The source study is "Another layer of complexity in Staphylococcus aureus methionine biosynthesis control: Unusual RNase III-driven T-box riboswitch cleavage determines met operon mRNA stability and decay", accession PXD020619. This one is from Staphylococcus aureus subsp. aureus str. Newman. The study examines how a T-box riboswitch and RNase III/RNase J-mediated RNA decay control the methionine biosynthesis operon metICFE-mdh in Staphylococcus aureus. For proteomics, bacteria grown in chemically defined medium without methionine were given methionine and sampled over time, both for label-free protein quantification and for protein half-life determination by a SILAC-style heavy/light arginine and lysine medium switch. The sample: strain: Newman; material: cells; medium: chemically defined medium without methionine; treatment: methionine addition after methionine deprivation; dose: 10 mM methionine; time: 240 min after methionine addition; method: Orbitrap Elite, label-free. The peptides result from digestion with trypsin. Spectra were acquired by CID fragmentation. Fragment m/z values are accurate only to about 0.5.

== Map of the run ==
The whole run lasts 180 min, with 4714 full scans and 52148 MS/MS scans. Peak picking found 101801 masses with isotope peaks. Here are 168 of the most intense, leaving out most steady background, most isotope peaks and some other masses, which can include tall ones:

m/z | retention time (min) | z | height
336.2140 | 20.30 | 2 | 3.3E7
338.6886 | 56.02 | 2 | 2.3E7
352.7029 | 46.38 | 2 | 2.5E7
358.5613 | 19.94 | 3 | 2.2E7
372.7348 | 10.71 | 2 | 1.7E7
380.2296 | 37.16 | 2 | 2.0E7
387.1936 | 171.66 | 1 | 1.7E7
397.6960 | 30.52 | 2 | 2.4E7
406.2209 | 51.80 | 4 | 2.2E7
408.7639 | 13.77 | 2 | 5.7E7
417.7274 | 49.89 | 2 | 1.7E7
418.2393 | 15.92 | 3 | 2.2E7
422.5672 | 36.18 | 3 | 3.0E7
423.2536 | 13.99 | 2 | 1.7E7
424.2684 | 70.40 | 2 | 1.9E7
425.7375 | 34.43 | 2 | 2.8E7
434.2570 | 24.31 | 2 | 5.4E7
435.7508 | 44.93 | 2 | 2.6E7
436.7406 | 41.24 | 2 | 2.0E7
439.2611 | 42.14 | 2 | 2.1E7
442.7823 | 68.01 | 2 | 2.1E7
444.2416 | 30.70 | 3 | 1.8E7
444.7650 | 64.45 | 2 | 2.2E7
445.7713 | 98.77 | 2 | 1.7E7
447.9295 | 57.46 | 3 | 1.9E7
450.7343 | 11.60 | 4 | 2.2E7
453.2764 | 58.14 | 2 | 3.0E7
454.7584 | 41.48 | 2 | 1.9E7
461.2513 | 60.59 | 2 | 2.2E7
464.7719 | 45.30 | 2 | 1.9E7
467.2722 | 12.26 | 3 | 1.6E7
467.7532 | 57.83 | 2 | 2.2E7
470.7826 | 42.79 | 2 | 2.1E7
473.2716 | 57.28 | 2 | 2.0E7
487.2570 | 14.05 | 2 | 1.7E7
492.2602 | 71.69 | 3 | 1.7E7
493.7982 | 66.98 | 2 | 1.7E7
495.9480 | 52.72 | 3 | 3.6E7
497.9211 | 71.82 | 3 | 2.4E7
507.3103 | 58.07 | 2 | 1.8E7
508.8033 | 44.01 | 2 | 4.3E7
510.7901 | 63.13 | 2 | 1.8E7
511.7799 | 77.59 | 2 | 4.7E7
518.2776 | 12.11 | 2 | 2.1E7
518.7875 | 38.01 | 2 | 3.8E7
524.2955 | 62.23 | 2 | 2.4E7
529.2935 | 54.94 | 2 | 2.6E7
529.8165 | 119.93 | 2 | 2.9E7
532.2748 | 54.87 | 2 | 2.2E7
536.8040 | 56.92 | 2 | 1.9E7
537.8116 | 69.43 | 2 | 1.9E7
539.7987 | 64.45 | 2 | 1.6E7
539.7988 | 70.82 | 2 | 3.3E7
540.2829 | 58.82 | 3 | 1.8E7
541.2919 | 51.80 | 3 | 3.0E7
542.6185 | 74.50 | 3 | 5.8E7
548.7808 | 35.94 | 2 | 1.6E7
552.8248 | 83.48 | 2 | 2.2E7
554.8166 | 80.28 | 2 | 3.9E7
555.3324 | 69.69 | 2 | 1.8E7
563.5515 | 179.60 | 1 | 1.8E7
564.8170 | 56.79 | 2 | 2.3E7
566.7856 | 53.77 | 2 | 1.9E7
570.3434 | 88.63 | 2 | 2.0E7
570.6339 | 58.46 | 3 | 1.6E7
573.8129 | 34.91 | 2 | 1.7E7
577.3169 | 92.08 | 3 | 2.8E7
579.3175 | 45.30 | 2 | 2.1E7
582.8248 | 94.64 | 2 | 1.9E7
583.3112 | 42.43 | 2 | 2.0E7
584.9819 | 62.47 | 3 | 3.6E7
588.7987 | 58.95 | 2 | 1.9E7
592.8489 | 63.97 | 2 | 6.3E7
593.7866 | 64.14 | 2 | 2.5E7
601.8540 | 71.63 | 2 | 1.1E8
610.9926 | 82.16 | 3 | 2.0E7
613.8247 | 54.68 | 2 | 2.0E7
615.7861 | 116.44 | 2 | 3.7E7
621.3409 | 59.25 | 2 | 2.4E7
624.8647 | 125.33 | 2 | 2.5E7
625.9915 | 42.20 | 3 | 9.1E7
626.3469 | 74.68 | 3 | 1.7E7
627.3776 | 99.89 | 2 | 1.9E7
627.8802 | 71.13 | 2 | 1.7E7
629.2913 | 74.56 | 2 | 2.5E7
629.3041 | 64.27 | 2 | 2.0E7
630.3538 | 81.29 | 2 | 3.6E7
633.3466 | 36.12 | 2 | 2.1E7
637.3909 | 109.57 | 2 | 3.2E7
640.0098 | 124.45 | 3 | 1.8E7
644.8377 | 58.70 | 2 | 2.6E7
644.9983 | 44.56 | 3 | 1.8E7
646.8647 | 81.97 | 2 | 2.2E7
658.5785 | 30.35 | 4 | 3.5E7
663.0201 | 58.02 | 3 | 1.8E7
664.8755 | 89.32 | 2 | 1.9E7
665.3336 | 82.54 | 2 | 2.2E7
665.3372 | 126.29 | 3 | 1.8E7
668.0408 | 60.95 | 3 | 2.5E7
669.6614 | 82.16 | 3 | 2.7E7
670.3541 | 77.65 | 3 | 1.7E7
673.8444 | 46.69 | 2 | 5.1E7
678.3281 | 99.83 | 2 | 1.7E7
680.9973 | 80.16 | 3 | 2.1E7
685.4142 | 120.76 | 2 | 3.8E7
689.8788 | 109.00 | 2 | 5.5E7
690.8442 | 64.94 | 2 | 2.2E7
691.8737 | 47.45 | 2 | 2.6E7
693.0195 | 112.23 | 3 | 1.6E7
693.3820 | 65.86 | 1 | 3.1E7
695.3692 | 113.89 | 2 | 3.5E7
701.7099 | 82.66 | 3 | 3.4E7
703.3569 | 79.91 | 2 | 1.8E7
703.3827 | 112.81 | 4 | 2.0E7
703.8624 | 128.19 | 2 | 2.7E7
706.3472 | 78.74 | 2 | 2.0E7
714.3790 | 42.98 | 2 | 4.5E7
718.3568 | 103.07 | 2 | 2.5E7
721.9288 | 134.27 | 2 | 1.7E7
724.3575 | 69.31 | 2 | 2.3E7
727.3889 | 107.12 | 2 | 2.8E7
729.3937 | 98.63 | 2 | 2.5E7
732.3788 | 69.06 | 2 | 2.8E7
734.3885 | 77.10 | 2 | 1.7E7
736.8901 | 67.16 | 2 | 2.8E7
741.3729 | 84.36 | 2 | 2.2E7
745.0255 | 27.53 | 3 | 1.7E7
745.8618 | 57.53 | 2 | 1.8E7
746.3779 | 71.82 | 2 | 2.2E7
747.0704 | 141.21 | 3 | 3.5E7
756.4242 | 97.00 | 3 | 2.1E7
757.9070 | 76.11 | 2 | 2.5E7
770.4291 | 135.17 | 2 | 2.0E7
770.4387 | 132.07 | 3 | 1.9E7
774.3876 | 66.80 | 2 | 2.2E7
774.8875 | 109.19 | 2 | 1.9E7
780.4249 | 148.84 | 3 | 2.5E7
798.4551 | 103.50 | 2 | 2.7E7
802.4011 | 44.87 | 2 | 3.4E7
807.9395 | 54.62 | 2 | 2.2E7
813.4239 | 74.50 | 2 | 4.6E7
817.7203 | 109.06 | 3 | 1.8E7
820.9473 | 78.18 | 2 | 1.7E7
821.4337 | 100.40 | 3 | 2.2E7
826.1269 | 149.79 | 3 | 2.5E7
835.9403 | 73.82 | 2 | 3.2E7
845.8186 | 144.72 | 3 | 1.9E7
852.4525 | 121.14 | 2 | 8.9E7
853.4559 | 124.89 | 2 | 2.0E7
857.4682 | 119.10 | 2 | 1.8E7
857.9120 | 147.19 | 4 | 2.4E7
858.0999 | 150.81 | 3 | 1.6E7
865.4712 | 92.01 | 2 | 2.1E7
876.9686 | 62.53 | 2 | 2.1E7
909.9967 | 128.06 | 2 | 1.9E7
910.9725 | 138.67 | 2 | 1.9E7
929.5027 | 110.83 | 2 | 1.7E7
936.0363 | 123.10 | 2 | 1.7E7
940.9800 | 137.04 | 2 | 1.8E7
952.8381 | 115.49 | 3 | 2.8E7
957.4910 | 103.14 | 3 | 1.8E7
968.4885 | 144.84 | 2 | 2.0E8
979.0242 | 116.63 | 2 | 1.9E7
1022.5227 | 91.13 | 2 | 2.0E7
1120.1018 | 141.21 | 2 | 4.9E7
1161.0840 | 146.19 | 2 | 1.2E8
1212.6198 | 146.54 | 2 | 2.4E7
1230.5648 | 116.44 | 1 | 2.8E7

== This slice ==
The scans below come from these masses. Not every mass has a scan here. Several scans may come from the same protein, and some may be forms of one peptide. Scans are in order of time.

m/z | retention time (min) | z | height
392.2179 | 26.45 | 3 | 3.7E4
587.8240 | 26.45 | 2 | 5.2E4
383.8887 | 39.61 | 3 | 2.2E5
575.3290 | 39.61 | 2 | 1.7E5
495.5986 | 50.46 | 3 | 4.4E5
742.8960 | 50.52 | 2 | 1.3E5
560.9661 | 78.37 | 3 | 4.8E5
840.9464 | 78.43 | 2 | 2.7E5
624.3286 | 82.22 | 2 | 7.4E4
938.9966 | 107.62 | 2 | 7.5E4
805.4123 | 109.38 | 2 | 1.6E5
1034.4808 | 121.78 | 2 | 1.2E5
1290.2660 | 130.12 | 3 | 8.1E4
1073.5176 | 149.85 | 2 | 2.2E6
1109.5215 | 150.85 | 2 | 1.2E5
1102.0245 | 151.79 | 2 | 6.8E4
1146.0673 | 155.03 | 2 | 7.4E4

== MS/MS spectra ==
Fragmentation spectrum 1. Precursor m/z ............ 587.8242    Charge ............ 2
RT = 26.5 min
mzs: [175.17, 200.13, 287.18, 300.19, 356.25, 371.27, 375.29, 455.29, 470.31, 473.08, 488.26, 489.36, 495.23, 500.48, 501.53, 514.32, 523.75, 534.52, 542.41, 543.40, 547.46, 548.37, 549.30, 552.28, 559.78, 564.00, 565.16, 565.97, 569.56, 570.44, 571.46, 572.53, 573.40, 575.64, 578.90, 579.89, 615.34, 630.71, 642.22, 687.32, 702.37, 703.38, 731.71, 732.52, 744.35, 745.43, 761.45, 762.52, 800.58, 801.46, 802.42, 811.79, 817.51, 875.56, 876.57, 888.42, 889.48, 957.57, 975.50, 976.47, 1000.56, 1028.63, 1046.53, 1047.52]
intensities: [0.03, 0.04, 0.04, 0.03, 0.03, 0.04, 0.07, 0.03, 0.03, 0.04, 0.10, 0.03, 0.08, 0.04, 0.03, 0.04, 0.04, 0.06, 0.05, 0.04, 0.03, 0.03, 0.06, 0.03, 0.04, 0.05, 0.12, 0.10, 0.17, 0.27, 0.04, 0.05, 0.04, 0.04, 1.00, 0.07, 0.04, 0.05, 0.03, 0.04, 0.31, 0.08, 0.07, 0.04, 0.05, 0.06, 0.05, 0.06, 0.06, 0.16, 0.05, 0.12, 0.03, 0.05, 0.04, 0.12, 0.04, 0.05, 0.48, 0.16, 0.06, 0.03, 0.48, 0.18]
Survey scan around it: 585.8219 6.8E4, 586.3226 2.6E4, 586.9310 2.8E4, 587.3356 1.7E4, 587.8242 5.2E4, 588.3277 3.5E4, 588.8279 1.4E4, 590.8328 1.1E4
Annotation: 175.17 = y1 +R, 375.29 = y3 +AE, 488.26 = y4 +L, 702.37 = y6 +DV, 801.46 = y7 +V, 888.42 = y8 +S, 975.50 = y9 +S, 1046.53 = y10 +A, 523.75 = y10++, 200.13 = b2 +KA, 287.18 = b3 +S, 687.32 = b7, 800.58 = b8 +L, 1000.56 = b10 +AE, 470.31 = y4-H2O, 957.57 = y9-H2O, 1028.63 = y10-H2O, 356.25 = b4-H2O, 455.29 = b5-H2O, 578.90 = p-H2O++, 489.36 = y4 iso1, 703.38 = y6 iso1, 802.42 = y7 iso1, 889.48 = y8 iso1, 976.47 = y9 iso1, 1047.52 = y10 iso1
Peptide call: KASSVDVLAER
Posterior probability: 99%
From: tRNA-2-methylthio-N(6)-dimethylallyladenosine synthase (miaB, A6QGJ1)

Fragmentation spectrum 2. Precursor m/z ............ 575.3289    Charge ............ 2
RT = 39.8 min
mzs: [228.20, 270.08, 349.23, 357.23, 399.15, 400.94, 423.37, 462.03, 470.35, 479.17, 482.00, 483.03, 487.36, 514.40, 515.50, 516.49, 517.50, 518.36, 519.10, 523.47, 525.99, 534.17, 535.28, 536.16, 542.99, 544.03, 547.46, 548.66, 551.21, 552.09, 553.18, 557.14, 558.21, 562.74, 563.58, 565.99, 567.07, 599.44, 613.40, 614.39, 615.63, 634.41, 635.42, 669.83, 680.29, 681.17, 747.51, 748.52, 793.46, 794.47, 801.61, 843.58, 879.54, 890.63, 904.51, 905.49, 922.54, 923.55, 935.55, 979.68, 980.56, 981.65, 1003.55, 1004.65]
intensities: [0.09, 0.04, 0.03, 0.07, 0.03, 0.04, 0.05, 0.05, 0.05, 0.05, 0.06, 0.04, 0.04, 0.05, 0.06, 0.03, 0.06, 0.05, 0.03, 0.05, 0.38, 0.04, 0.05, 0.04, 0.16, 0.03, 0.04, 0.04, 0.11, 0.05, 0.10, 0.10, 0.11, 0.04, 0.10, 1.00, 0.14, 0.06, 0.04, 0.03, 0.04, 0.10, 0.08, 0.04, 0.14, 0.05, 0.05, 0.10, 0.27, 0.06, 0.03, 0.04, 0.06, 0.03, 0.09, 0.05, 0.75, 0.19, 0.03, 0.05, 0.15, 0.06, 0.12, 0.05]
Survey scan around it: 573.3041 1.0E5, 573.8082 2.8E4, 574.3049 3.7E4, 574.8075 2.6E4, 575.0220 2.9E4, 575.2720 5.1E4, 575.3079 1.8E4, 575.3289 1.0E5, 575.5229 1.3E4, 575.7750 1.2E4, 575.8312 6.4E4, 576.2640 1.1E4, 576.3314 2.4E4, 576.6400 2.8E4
Annotation: 423.37 = y3 +YIK, 551.21 = y4 +Q, 680.29 = y5 +E, 793.46 = y6 +I, 922.54 = y7 +E, 525.99 = y8++ +K, 228.20 = b2 +VK, 357.23 = b3 +E, 470.35 = b4 +I, 599.44 = b5 +E, 1003.55 = b8 +QYI, 904.51 = y7-H2O, 565.99 = p-H2O++, 552.09 = y4 iso1, 681.17 = y5 iso1, 794.47 = y6 iso1, 923.55 = y7 iso1, 1004.65 = b8 iso1
Peptide call: VKEIEQYIK
Posterior probability: 99%
From: Uncharacterized protein (NWMN_0229, A0A0H3K5X4)

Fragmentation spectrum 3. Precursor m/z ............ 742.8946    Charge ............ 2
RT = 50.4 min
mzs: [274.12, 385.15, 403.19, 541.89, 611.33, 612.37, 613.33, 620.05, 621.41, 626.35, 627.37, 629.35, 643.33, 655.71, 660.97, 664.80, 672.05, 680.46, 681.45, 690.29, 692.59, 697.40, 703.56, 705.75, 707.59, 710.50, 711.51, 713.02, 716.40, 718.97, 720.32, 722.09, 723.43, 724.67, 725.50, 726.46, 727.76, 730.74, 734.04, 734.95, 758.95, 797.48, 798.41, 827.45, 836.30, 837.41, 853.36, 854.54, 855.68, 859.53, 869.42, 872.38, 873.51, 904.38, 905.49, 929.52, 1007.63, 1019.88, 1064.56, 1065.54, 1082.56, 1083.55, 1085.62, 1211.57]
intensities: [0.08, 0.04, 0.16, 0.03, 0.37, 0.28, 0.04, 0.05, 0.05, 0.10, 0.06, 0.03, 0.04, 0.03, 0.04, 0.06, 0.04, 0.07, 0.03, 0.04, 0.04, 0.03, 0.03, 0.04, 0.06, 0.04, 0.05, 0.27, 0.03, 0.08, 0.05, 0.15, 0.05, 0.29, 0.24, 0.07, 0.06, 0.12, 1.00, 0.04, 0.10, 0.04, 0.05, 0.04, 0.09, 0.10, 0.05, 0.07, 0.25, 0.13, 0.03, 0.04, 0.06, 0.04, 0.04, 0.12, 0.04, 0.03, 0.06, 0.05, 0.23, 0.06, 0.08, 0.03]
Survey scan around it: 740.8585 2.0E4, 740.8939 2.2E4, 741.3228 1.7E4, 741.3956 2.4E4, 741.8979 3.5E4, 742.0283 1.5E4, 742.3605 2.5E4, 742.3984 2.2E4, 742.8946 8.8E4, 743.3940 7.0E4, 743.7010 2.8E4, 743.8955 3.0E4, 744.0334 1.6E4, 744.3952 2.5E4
Annotation: 274.12 = y2 +VR, 403.19 = y3 +E, 859.53 = y7, 1085.62 = y9 +PE, 626.35 = b5, 854.54 = b7 +DI, 1082.56 = b9 +ID, 1211.57 = b10 +E, 385.15 = y3-H2O, 723.43 = b6-H2O, 836.30 = b7-H2O, 837.41 = b7-NH3, 1064.56 = b9-H2O, 734.04 = p-H2O++, 1083.55 = b9 iso1
Peptide call: SRRPEDIIDEVR
Posterior probability: 99%
From: tRNA-2-methylthio-N(6)-dimethylallyladenosine synthase (miaB, A6QGJ1)

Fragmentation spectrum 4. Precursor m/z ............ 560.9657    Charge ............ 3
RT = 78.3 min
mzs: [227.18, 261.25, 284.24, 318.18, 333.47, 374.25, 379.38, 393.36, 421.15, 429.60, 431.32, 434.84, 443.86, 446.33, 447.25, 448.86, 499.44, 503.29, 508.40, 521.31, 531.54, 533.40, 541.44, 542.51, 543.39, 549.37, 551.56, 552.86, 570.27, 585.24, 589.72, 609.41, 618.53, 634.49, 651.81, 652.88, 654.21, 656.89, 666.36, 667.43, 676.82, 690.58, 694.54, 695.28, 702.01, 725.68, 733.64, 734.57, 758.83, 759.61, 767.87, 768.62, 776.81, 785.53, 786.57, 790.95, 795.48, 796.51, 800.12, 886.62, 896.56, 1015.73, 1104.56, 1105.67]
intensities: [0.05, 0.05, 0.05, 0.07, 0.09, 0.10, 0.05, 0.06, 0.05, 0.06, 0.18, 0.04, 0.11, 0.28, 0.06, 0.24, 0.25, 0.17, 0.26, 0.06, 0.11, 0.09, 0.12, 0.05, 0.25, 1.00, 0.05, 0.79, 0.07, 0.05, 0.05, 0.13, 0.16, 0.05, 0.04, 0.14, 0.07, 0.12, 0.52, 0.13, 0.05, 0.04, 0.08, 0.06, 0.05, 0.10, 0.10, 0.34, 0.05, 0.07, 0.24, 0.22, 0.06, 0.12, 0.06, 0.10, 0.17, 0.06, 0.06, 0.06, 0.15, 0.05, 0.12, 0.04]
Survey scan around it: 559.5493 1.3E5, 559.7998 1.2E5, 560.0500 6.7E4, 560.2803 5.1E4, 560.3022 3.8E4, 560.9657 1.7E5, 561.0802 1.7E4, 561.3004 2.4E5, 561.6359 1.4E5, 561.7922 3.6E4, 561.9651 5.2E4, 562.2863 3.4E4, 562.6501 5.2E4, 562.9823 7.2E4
Annotation: 261.25 = y2 +NK, 374.25 = y3 +I, 503.29 = y4 +E, 666.36 = y5 +Y, 795.48 = y6 +E, 896.56 = y7 +T, 448.86 = y7++, 618.53 = y10++ +LPE, 446.33 = b4, 785.53 = b7 +LPE, 393.36 = b7++, 886.62 = b8 +T, 443.86 = b8++, 1015.73 = b9 +E, 508.40 = b9++, 552.86 = y9-H2O++, 609.41 = y10-H2O++, 694.54 = y12-H2O++, 541.44 = b5-H2O, 499.44 = b9-H2O++, 767.87 = b13++ or y13-H2O++, 447.25 = b4 iso1, 542.51 = b5-H2O iso1, 667.43 = y5 iso1, 786.57 = b7 iso1, 796.51 = y6 iso1
Peptide call: KFGILPETEYEINK
Posterior probability: 99%
From: Uncharacterized protein (NWMN_0229, A0A0H3K5X4)

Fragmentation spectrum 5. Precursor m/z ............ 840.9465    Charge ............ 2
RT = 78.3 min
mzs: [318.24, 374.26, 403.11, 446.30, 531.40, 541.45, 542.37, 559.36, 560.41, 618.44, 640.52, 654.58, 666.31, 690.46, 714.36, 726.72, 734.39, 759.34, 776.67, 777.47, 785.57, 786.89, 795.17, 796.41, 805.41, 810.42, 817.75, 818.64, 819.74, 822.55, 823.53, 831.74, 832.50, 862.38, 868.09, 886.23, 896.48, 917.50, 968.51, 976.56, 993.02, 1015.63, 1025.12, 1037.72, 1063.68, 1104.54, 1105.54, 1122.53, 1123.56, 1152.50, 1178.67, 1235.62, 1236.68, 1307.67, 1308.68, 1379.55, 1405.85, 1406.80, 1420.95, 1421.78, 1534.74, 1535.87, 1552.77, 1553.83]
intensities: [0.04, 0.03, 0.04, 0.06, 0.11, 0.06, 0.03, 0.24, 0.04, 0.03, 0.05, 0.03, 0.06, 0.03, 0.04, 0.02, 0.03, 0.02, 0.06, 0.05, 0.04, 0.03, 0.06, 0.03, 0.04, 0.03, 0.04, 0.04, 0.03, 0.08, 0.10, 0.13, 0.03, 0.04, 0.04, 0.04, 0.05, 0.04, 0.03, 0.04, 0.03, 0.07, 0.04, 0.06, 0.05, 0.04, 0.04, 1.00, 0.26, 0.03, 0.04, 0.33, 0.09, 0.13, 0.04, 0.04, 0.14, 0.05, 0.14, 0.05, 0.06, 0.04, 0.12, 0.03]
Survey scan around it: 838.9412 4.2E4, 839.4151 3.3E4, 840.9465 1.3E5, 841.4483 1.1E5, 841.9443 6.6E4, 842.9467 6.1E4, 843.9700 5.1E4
The same neutral mass as scan 4, at another charge and at about the same time. Shared peaks include scan 4's b4, b7, b9, y3, y5, y7 and y10++.
Annotation: 374.26 = y3 +INK, 666.31 = y5 +YE, 896.48 = y7 +TE, 1122.53 = y9 +PE, 1235.62 = y10 +L, 618.44 = y10++, 1405.85 = y12 +GI, 1552.77 = y13 +F, 446.30 = b4, 559.36 = b5 +L, 785.57 = b7 +PE, 1015.63 = b9 +TE, 1178.67 = b10 +Y, 1307.67 = b11 +E, 1104.54 = y9-H2O, 1105.54 = y9-NH3, 541.45 = b5-H2O, 531.40 = a5, 831.74 = p-H2O++, 560.41 = b5 iso1, 1123.56 = y9 iso1, 1236.68 = y10 iso1, 1308.68 = b11 iso1, 1406.80 = y12 iso1, 1553.83 = y13 iso1
Peptide call: KFGILPETEYEINK
Posterior probability: 99%
From: Uncharacterized protein (NWMN_0229, A0A0H3K5X4)

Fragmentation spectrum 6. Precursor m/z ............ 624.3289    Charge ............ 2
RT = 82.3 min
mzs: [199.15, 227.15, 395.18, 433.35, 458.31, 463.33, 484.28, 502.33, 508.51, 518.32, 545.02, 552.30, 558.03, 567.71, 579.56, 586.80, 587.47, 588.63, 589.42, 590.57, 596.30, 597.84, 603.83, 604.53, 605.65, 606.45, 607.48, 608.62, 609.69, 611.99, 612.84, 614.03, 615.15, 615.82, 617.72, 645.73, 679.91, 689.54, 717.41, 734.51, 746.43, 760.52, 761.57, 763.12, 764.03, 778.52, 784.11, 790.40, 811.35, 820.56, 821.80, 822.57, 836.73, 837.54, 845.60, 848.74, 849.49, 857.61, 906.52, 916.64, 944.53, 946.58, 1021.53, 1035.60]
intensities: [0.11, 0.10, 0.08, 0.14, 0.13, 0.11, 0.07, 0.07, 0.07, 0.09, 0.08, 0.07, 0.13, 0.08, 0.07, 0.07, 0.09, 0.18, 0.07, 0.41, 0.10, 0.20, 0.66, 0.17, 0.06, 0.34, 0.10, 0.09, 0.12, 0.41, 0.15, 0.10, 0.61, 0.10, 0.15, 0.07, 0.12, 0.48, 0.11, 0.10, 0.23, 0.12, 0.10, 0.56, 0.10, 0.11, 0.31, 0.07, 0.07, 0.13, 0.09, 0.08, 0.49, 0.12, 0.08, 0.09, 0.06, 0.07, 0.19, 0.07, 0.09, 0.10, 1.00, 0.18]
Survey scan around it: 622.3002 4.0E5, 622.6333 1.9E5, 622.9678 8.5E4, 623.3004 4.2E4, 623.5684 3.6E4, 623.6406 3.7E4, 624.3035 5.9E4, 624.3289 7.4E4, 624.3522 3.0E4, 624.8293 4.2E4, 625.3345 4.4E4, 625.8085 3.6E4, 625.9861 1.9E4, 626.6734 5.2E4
Annotation: 458.31 = y4, 587.47 = y5 +E, 734.51 = y6 +F, 906.52 = y8 +GD, 1021.53 = y9 +D, 227.15 = b2 +LI, 790.40 = b7, 717.41 = y6-NH3, 502.33 = y9-H2O++, 199.15 = a2, 615.15 = p-H2O++
Peptide call: LIDGDFETPIK
Posterior probability: 99%
From: Heme sensor protein HssS (hssS, A6QJK4)

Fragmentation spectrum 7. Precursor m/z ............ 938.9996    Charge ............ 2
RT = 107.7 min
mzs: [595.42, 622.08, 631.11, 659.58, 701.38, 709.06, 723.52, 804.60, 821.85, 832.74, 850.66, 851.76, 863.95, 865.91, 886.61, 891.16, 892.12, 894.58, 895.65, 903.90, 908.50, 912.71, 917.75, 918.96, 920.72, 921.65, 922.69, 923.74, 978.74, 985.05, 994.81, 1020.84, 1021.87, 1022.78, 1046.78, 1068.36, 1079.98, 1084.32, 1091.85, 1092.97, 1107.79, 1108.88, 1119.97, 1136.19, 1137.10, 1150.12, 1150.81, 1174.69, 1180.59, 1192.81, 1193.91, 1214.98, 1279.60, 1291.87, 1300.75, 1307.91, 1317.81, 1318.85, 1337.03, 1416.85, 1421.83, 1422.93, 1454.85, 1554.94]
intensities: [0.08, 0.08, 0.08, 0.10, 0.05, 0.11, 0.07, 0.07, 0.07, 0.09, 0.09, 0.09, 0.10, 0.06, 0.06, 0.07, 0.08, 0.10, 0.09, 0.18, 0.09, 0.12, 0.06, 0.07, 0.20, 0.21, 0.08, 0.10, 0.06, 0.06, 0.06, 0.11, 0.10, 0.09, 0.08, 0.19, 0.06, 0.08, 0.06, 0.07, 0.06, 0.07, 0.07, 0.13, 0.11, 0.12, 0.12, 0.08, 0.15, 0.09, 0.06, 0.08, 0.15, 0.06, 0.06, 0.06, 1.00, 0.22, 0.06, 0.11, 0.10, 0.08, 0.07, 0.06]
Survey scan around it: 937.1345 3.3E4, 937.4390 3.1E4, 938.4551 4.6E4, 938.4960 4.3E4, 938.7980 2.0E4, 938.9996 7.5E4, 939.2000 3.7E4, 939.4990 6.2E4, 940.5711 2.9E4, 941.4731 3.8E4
Annotation: 723.52 = y5, 1317.81 = y11, 659.58 = y11++, 1416.85 = y12 +V, 709.06 = y12++, 821.85 = y14++ +LL, 1291.87 = b12, 1454.85 = b13 +Y, 1300.75 = y11-NH3, 1318.85 = y11 iso1
Peptide call: FSLLVPNQAALHYFEK
Posterior probability: 65%
From: Glyoxalase family protein (NWMN_0330, A0A0H3KE96), if the peptide is right

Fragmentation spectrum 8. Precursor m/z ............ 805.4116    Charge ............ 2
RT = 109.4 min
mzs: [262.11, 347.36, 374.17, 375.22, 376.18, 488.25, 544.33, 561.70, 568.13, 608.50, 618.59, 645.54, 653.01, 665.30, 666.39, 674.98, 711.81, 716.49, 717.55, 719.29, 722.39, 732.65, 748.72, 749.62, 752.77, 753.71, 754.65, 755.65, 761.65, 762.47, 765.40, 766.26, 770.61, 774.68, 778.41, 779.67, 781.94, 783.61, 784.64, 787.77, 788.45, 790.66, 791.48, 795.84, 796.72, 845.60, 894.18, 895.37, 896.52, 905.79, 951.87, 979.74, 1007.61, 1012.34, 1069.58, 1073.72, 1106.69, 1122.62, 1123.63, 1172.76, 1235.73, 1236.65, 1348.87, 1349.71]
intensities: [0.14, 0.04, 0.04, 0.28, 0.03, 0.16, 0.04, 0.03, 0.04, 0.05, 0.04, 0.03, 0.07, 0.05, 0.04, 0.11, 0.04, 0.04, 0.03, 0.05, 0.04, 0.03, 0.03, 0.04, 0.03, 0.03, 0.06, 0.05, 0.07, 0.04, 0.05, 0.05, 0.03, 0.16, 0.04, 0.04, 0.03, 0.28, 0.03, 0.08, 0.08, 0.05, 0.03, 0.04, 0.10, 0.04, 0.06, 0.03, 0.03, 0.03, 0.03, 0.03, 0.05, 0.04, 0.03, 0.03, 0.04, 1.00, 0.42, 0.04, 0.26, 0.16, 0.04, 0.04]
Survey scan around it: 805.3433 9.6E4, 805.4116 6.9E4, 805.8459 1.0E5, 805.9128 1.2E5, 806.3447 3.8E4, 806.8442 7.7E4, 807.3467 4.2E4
Against scan 4, the neutral mass is about 71.07 Da lighter. Recurring here: that scan's y3 and y7. Shifted by that mass: that scan's b4 to 375.22 (b3 here).
Annotation: 374.17 = y3 +INK, 896.52 = y7, 1122.62 = y9 +PE, 1235.73 = y10 +L, 1348.87 = y11 +I, 674.98 = y11++, 262.11 = b2 +(cam)-FG, 375.22 = b3 +I, 488.25 = b4 +L, 1236.65 = b10, 1349.71 = b11 +I, 778.41 = y6-NH3, 1007.61 = y8-H2O, 347.36 = a3, 796.72 = p-H2O++, 376.18 = b3 iso1, 1123.63 = y9 iso1
Peptide call: (cam)-FGILPETEYEINK
Posterior probability: 75%
From: Uncharacterized protein (NWMN_0229, A0A0H3K5X4), if the peptide is right

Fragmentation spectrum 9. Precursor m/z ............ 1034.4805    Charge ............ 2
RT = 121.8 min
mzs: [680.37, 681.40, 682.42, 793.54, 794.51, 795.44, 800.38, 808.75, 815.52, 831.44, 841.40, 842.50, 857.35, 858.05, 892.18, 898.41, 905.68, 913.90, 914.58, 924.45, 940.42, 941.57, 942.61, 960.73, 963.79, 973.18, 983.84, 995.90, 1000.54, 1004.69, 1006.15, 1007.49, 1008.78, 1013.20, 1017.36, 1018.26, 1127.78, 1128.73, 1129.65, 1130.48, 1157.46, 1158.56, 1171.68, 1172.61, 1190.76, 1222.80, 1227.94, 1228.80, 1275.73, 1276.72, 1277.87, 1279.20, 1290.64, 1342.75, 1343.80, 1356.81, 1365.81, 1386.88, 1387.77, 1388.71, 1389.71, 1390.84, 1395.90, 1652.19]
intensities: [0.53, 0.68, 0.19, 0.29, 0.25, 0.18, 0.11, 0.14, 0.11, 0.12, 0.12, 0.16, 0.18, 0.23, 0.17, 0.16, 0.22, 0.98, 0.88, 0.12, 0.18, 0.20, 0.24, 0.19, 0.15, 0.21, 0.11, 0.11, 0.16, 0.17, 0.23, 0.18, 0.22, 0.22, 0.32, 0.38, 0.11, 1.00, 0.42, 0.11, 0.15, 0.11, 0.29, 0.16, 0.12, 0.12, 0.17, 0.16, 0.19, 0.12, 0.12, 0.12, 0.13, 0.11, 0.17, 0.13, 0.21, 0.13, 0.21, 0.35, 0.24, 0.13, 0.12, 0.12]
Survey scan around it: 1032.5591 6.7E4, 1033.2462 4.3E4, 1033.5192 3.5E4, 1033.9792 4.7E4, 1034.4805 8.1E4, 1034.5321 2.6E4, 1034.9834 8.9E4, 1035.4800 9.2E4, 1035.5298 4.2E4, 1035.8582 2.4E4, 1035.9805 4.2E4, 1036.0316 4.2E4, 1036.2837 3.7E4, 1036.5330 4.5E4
Annotation: 680.37 = y6, 793.54 = y7 +L, 1007.49 = y9 +DV, 898.41 = b7, 1275.73 = b10 +YDV, 1388.71 = b11 +L, 1276.72 = b10 iso1, 1389.71 = b11 iso1
Peptide call: YYVEDDLYDVLPSDFSK
Posterior probability: 45%
From: Penicillin binding protein PBP4 (pbp4, A0A385MK58), if the peptide is right

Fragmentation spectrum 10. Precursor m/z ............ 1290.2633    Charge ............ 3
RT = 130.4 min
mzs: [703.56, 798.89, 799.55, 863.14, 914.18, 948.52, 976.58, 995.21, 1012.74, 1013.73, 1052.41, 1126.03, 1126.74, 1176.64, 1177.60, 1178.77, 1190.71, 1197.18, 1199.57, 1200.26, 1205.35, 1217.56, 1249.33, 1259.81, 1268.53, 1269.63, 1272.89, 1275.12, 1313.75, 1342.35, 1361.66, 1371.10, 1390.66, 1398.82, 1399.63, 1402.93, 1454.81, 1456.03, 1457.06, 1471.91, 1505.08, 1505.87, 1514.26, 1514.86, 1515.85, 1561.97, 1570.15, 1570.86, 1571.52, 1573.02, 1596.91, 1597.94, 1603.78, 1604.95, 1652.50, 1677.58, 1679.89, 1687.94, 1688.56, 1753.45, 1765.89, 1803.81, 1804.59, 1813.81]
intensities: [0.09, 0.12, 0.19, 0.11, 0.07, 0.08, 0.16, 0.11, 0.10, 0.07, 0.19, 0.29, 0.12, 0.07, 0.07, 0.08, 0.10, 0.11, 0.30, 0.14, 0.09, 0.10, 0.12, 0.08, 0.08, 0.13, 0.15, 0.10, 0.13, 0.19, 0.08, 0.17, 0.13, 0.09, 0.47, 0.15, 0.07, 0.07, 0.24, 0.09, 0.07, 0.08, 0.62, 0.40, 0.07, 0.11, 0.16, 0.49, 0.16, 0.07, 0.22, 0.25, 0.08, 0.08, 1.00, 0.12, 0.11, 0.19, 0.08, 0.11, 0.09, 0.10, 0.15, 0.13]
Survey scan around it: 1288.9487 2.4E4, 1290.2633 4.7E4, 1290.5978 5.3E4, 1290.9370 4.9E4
Annotation: 1597.94 = y14, 799.55 = y14++, 1052.41 = y18++, 1126.03 = y19++ +F, 1199.57 = y20++ +F, 1249.33 = y21++ +V, 1313.75 = y22++ +E, 1342.35 = y23++ +G, 1371.10 = y24++ +G, 1399.63 = y25++ +G, 1457.06 = y26++ +D, 1514.26 = y27++ +D, 1570.86 = y28++ +I, 1652.50 = y29++ +Y, 1687.94 = y30++ +A, 1753.45 = y31++ +M, 1803.81 = y32++ +T, 1765.89 = b16, 1190.71 = y20-H2O++, 1361.66 = y24-H2O++, 1505.08 = y27-H2O++
Peptide call: VYTMAYIDDGGGEVFFNYTKPGSDDLNYYTDIPK
Posterior probability: 99%
From: Uncharacterized protein (NWMN_0229, A0A0H3K5X4) (or a close relative)

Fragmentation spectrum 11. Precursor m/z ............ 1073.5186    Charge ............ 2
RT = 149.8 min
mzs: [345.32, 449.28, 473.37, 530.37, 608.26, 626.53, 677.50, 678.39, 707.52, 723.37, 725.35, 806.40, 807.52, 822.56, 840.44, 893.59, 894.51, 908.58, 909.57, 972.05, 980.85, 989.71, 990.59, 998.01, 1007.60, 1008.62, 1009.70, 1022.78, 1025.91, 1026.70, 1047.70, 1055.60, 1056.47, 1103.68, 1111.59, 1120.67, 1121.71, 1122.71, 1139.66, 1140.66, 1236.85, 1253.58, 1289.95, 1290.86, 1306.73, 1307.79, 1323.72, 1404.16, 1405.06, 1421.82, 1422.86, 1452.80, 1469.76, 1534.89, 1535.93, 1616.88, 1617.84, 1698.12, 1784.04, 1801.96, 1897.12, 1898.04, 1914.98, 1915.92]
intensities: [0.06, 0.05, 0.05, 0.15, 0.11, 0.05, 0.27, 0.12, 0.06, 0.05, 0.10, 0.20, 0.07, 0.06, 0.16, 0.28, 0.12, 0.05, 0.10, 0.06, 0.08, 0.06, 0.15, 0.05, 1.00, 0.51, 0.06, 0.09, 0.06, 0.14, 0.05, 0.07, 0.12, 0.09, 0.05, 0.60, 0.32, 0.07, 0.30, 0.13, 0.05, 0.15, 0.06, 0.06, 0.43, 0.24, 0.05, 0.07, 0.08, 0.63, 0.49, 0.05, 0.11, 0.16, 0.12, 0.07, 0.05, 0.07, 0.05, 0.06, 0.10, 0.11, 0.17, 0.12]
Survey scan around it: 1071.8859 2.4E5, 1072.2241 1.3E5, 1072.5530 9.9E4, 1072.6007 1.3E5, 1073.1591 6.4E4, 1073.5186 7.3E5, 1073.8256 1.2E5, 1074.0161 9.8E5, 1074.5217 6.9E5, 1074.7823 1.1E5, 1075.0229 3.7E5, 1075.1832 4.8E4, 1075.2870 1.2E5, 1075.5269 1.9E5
Annotation: 345.32 = y3 +IGR, 473.37 = y4 +Q, 530.37 = y5 +G, 677.50 = y6 +F, 806.40 = y7 +E, 893.59 = y8 +S, 1007.60 = y9 +N, 1120.67 = y10 +I, 1306.73 = y11 +W, 1421.82 = y12 +D, 1534.89 = y13 +I, 980.85 = y16++ +FDY, 449.28 = b4, 725.35 = b6 +YI, 840.44 = b7 +D, 1026.70 = b8 +W, 1139.66 = b9 +I, 1253.58 = b10 +N, 1469.76 = b12 +SE, 1616.88 = b13 +F, 1801.96 = b15 +GQ, 1914.98 = b16 +I, 989.71 = y9-H2O, 990.59 = y9-NH3, 1103.68 = y10-NH3, 707.52 = b6-H2O, 822.56 = b7-H2O, 1323.72 = b11-NH3, 1452.80 = b12-NH3, 1784.04 = b15-H2O, 1897.12 = b16-H2O, 1111.59 = a9, 678.39 = y6 iso1, 807.52 = y7 iso1, 894.51 = y8 iso1, 1008.62 = y9 iso1, 1121.71 = y10 iso1, 1140.66 = b9 iso1, 1307.79 = y11 iso1, 1422.86 = y12 iso1, 1535.93 = y13 iso1, 1617.84 = b13 iso1, 1898.04 = b16-H2O iso1, 1915.92 = b16 iso1
Peptide call: VSFDYIDWINSEFGQIGR
Posterior probability: 99%
From: Uncharacterized protein (NWMN_0229, A0A0H3K5X4)

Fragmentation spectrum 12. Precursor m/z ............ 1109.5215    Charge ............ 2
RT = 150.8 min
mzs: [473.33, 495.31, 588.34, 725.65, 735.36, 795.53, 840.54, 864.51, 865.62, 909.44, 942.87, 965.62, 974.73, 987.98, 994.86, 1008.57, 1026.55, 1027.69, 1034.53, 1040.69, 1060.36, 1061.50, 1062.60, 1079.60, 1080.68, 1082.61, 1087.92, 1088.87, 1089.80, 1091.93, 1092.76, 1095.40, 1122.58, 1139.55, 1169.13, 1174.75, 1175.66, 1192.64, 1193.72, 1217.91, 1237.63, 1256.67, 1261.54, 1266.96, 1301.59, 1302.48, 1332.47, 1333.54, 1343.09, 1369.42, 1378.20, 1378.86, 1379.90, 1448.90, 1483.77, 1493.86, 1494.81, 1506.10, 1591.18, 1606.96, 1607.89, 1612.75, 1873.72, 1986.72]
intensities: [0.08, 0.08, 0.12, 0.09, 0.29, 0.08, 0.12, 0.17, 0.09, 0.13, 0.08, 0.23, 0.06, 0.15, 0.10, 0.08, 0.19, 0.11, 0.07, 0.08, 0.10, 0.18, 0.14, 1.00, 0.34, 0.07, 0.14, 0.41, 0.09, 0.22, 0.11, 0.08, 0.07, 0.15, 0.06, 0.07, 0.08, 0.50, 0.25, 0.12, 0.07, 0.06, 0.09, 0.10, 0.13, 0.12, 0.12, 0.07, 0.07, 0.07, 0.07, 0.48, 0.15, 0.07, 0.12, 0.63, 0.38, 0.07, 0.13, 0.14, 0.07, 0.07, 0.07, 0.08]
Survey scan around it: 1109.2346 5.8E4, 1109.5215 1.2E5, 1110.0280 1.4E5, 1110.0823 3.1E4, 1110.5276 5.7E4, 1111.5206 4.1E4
Annotation: 473.33 = y4, 588.34 = y5 +D, 735.36 = y6 +F, 864.51 = y7 +E, 965.62 = y8 +T, 1079.60 = y9 +N, 1192.64 = y10 +I, 1378.86 = y11 +W, 1493.86 = y12 +D, 1606.96 = y13 +I, 1060.36 = y17++, 725.65 = b6, 840.54 = b7 +D, 1026.55 = b8 +W, 1139.55 = b9 +I, 1483.77 = b12 +NTE, 1873.72 = b15 +FDQ, 1061.50 = y9-H2O, 1174.75 = y10-H2O, 1175.66 = y10-NH3, 1008.57 = b8-H2O, 1122.58 = b9-NH3, 1612.75 = b13-H2O, 865.62 = y7 iso1, 1027.69 = b8 iso1, 1062.60 = y9-H2O iso1, 1080.68 = y9 iso1, 1193.72 = y10 iso1, 1379.90 = y11 iso1, 1494.81 = y12 iso1, 1607.89 = y13 iso1
Peptide call: VSFDYIDWINTEFDQLGR
Posterior probability: 95%
Next best: VSFDYIDWLNTEFDQLGR, 5%
These differ only by I and L, which have the same mass.
From: a variant or close relative of Uncharacterized protein (NWMN_0229, A0A0H3K5X4)

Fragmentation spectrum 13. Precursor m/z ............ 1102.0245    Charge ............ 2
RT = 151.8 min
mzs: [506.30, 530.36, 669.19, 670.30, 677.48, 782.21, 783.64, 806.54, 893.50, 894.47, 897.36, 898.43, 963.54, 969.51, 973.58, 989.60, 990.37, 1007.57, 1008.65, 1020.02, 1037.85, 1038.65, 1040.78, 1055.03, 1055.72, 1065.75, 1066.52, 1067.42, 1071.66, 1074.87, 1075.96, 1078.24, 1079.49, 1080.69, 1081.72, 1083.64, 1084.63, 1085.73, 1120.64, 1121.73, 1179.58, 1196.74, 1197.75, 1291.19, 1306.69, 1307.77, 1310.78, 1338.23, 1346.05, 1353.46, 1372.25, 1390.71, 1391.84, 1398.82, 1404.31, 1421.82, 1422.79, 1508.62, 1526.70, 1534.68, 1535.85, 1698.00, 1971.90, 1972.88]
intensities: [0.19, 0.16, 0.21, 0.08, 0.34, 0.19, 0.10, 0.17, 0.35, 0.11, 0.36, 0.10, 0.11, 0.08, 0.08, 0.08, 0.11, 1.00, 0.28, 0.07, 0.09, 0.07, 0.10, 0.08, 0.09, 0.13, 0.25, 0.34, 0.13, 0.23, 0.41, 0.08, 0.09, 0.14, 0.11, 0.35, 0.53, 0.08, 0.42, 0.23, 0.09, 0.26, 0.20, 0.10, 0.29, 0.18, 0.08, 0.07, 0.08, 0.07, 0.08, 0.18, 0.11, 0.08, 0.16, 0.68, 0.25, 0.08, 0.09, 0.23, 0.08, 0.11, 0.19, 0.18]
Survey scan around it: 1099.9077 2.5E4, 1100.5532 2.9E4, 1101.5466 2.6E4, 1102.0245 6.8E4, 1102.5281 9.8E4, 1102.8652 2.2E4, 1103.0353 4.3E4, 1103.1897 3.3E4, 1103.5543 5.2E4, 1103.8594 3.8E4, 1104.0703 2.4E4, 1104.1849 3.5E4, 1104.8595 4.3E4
Against scan 11, the neutral mass is about 57.01 Da heavier. The peaks in common include that scan's y6, y7, y8, y9, y10, y11, y12 and y13. Shifted by that mass: that scan's b4 to 506.30, b6 to 782.21, b7 to 897.36, b8 to 1083.64, b9 to 1196.74.
Annotation: 530.36 = y5, 677.48 = y6 +F, 806.54 = y7 +E, 893.50 = y8 +S, 1007.57 = y9 +N, 1120.64 = y10 +I, 1306.69 = y11 +W, 1421.82 = y12 +D, 1534.68 = y13 +I, 1698.00 = y14 +Y, 506.30 = b4, 669.19 = b5 +Y, 782.21 = b6 +I, 897.36 = b7 +D, 1083.64 = b8 +W, 1196.74 = b9 +I, 1310.78 = b10 +N, 1526.70 = b12 +SE, 1971.90 = b16, 989.60 = y9-H2O, 1508.62 = b12-H2O, 1055.72 = a8, 670.30 = b5 iso1, 894.47 = y8 iso1, 898.43 = b7 iso1, 1008.65 = y9 iso1, 1121.73 = y10 iso1, 1197.75 = b9 iso1, 1307.77 = y11 iso1, 1422.79 = y12 iso1, 1535.85 = y13 iso1, 1972.88 = b16 iso1
Peptide call: (cam)-VSFDYIDWINSEFGQIGR
Posterior probability: 65%
Next best: VSFD(cam)YIDWINSEFGQIGR, 5%
Positional isomers that this scan does not fully resolve.
From: Uncharacterized protein (NWMN_0229, A0A0H3K5X4), if the peptide is right

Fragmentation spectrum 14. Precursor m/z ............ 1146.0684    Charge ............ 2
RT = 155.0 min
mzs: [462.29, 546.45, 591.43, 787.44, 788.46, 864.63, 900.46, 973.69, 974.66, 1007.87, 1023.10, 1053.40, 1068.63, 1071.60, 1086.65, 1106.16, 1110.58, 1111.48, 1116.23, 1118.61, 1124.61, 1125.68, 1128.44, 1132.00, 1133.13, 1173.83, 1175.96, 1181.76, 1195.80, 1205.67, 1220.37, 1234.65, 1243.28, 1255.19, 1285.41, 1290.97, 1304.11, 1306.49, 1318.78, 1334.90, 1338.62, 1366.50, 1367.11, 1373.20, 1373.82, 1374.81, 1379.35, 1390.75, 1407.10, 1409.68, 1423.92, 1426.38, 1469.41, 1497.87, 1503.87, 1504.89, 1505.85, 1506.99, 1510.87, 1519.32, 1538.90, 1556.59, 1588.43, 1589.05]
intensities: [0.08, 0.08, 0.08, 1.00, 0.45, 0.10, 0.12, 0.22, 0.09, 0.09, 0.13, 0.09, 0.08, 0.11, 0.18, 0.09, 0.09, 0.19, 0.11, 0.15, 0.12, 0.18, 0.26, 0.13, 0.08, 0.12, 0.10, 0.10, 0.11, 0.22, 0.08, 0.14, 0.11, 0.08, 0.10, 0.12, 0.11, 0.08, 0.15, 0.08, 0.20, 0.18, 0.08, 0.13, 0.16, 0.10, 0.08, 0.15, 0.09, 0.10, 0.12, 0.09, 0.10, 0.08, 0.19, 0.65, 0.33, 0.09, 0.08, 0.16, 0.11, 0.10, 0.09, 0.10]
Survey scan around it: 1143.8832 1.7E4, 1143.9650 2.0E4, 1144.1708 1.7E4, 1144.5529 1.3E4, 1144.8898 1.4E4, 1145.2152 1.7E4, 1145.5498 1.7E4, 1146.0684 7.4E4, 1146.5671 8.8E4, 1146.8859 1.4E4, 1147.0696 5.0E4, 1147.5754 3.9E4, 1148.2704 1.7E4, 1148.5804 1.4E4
Annotation: 462.29 = y3 +WEK, 591.43 = y4 +E, 787.44 = y6 +PV, 900.46 = y7 +I, 1118.61 = y9 +SM, 1205.67 = y10 +S, 1318.78 = y11 +I, 546.45 = b4, 973.69 = b8, 1086.65 = b9 +I, 1173.83 = b10 +S, 1504.89 = b13 +SMI, 1068.63 = b9-H2O, 1373.82 = b12-H2O, 788.46 = y6 iso1, 974.66 = b8 iso1, 1374.81 = b12-H2O iso1, 1505.85 = b13 iso1
Peptide call: (+26)-IYNEIANEISSMIPVEWEK
Posterior probability: 30%
Next best: (+26)-LYNEIANEISSMIPVEWEK, 10%
These differ only by I and L, which have the same mass.
From: Uncharacterized protein (NWMN_0229, A0A0H3K5X4), if the peptide is right

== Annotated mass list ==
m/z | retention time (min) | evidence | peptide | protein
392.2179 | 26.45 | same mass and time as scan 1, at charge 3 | KASSVDVLAER | miaB
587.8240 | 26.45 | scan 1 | KASSVDVLAER | miaB
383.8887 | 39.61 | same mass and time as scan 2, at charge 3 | VKEIEQYIK | Uncharacterized protein (A0A0H3K5X4)
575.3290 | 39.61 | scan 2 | VKEIEQYIK | Uncharacterized protein (A0A0H3K5X4)
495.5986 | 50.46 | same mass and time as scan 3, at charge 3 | SRRPEDIIDEVR | miaB
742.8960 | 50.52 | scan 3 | SRRPEDIIDEVR | miaB
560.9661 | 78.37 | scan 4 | KFGILPETEYEINK | Uncharacterized protein (A0A0H3K5X4)
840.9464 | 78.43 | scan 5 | KFGILPETEYEINK | Uncharacterized protein (A0A0H3K5X4)
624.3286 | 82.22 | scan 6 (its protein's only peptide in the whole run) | LIDGDFETPIK | hssS (rests on one peptide)
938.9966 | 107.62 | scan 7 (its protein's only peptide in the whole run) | FSLLVPNQAALHYFEK (uncertain) | Glyoxalase family protein (A0A0H3KE96), if the peptide is right (rests on one peptide)
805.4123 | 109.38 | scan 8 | (cam)-FGILPETEYEINK (uncertain) | Uncharacterized protein (A0A0H3K5X4), if the peptide is right
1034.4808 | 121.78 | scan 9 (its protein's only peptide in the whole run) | YYVEDDLYDVLPSDFSK (only a guess) | pbp4, if the peptide is right (rests on one peptide)
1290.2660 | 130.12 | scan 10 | VYTMAYIDDGGGEVFFNYTKPGSDDLNYYTDIPK | Uncharacterized protein (A0A0H3K5X4) (or a close relative)
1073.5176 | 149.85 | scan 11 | VSFDYIDWINSEFGQIGR | Uncharacterized protein (A0A0H3K5X4)
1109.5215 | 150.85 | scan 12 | VSFDYIDWINTEFDQLGR | a variant or close relative of Uncharacterized protein (A0A0H3K5X4)
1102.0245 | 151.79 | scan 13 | (cam)-VSFDYIDWINSEFGQIGR (uncertain) | Uncharacterized protein (A0A0H3K5X4), if the peptide is right
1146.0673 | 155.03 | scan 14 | (+26)-IYNEIANEISSMIPVEWEK (only a guess) | Uncharacterized protein (A0A0H3K5X4), if the peptide is right

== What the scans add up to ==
- Scans 1 and 3: 2 peptides of tRNA-2-methylthio-N(6)-dimethylallyladenosine synthase (miaB, A6QGJ1). These scans cover residues 7-17 and 241-252 of its 514 residues.
- Scans 2, 4, 5, 10, 11 and 12: 5 peptides of Uncharacterized protein (NWMN_0229, A0A0H3K5X4) or of its close relatives. Scans 8, 13 and 14 may belong here too.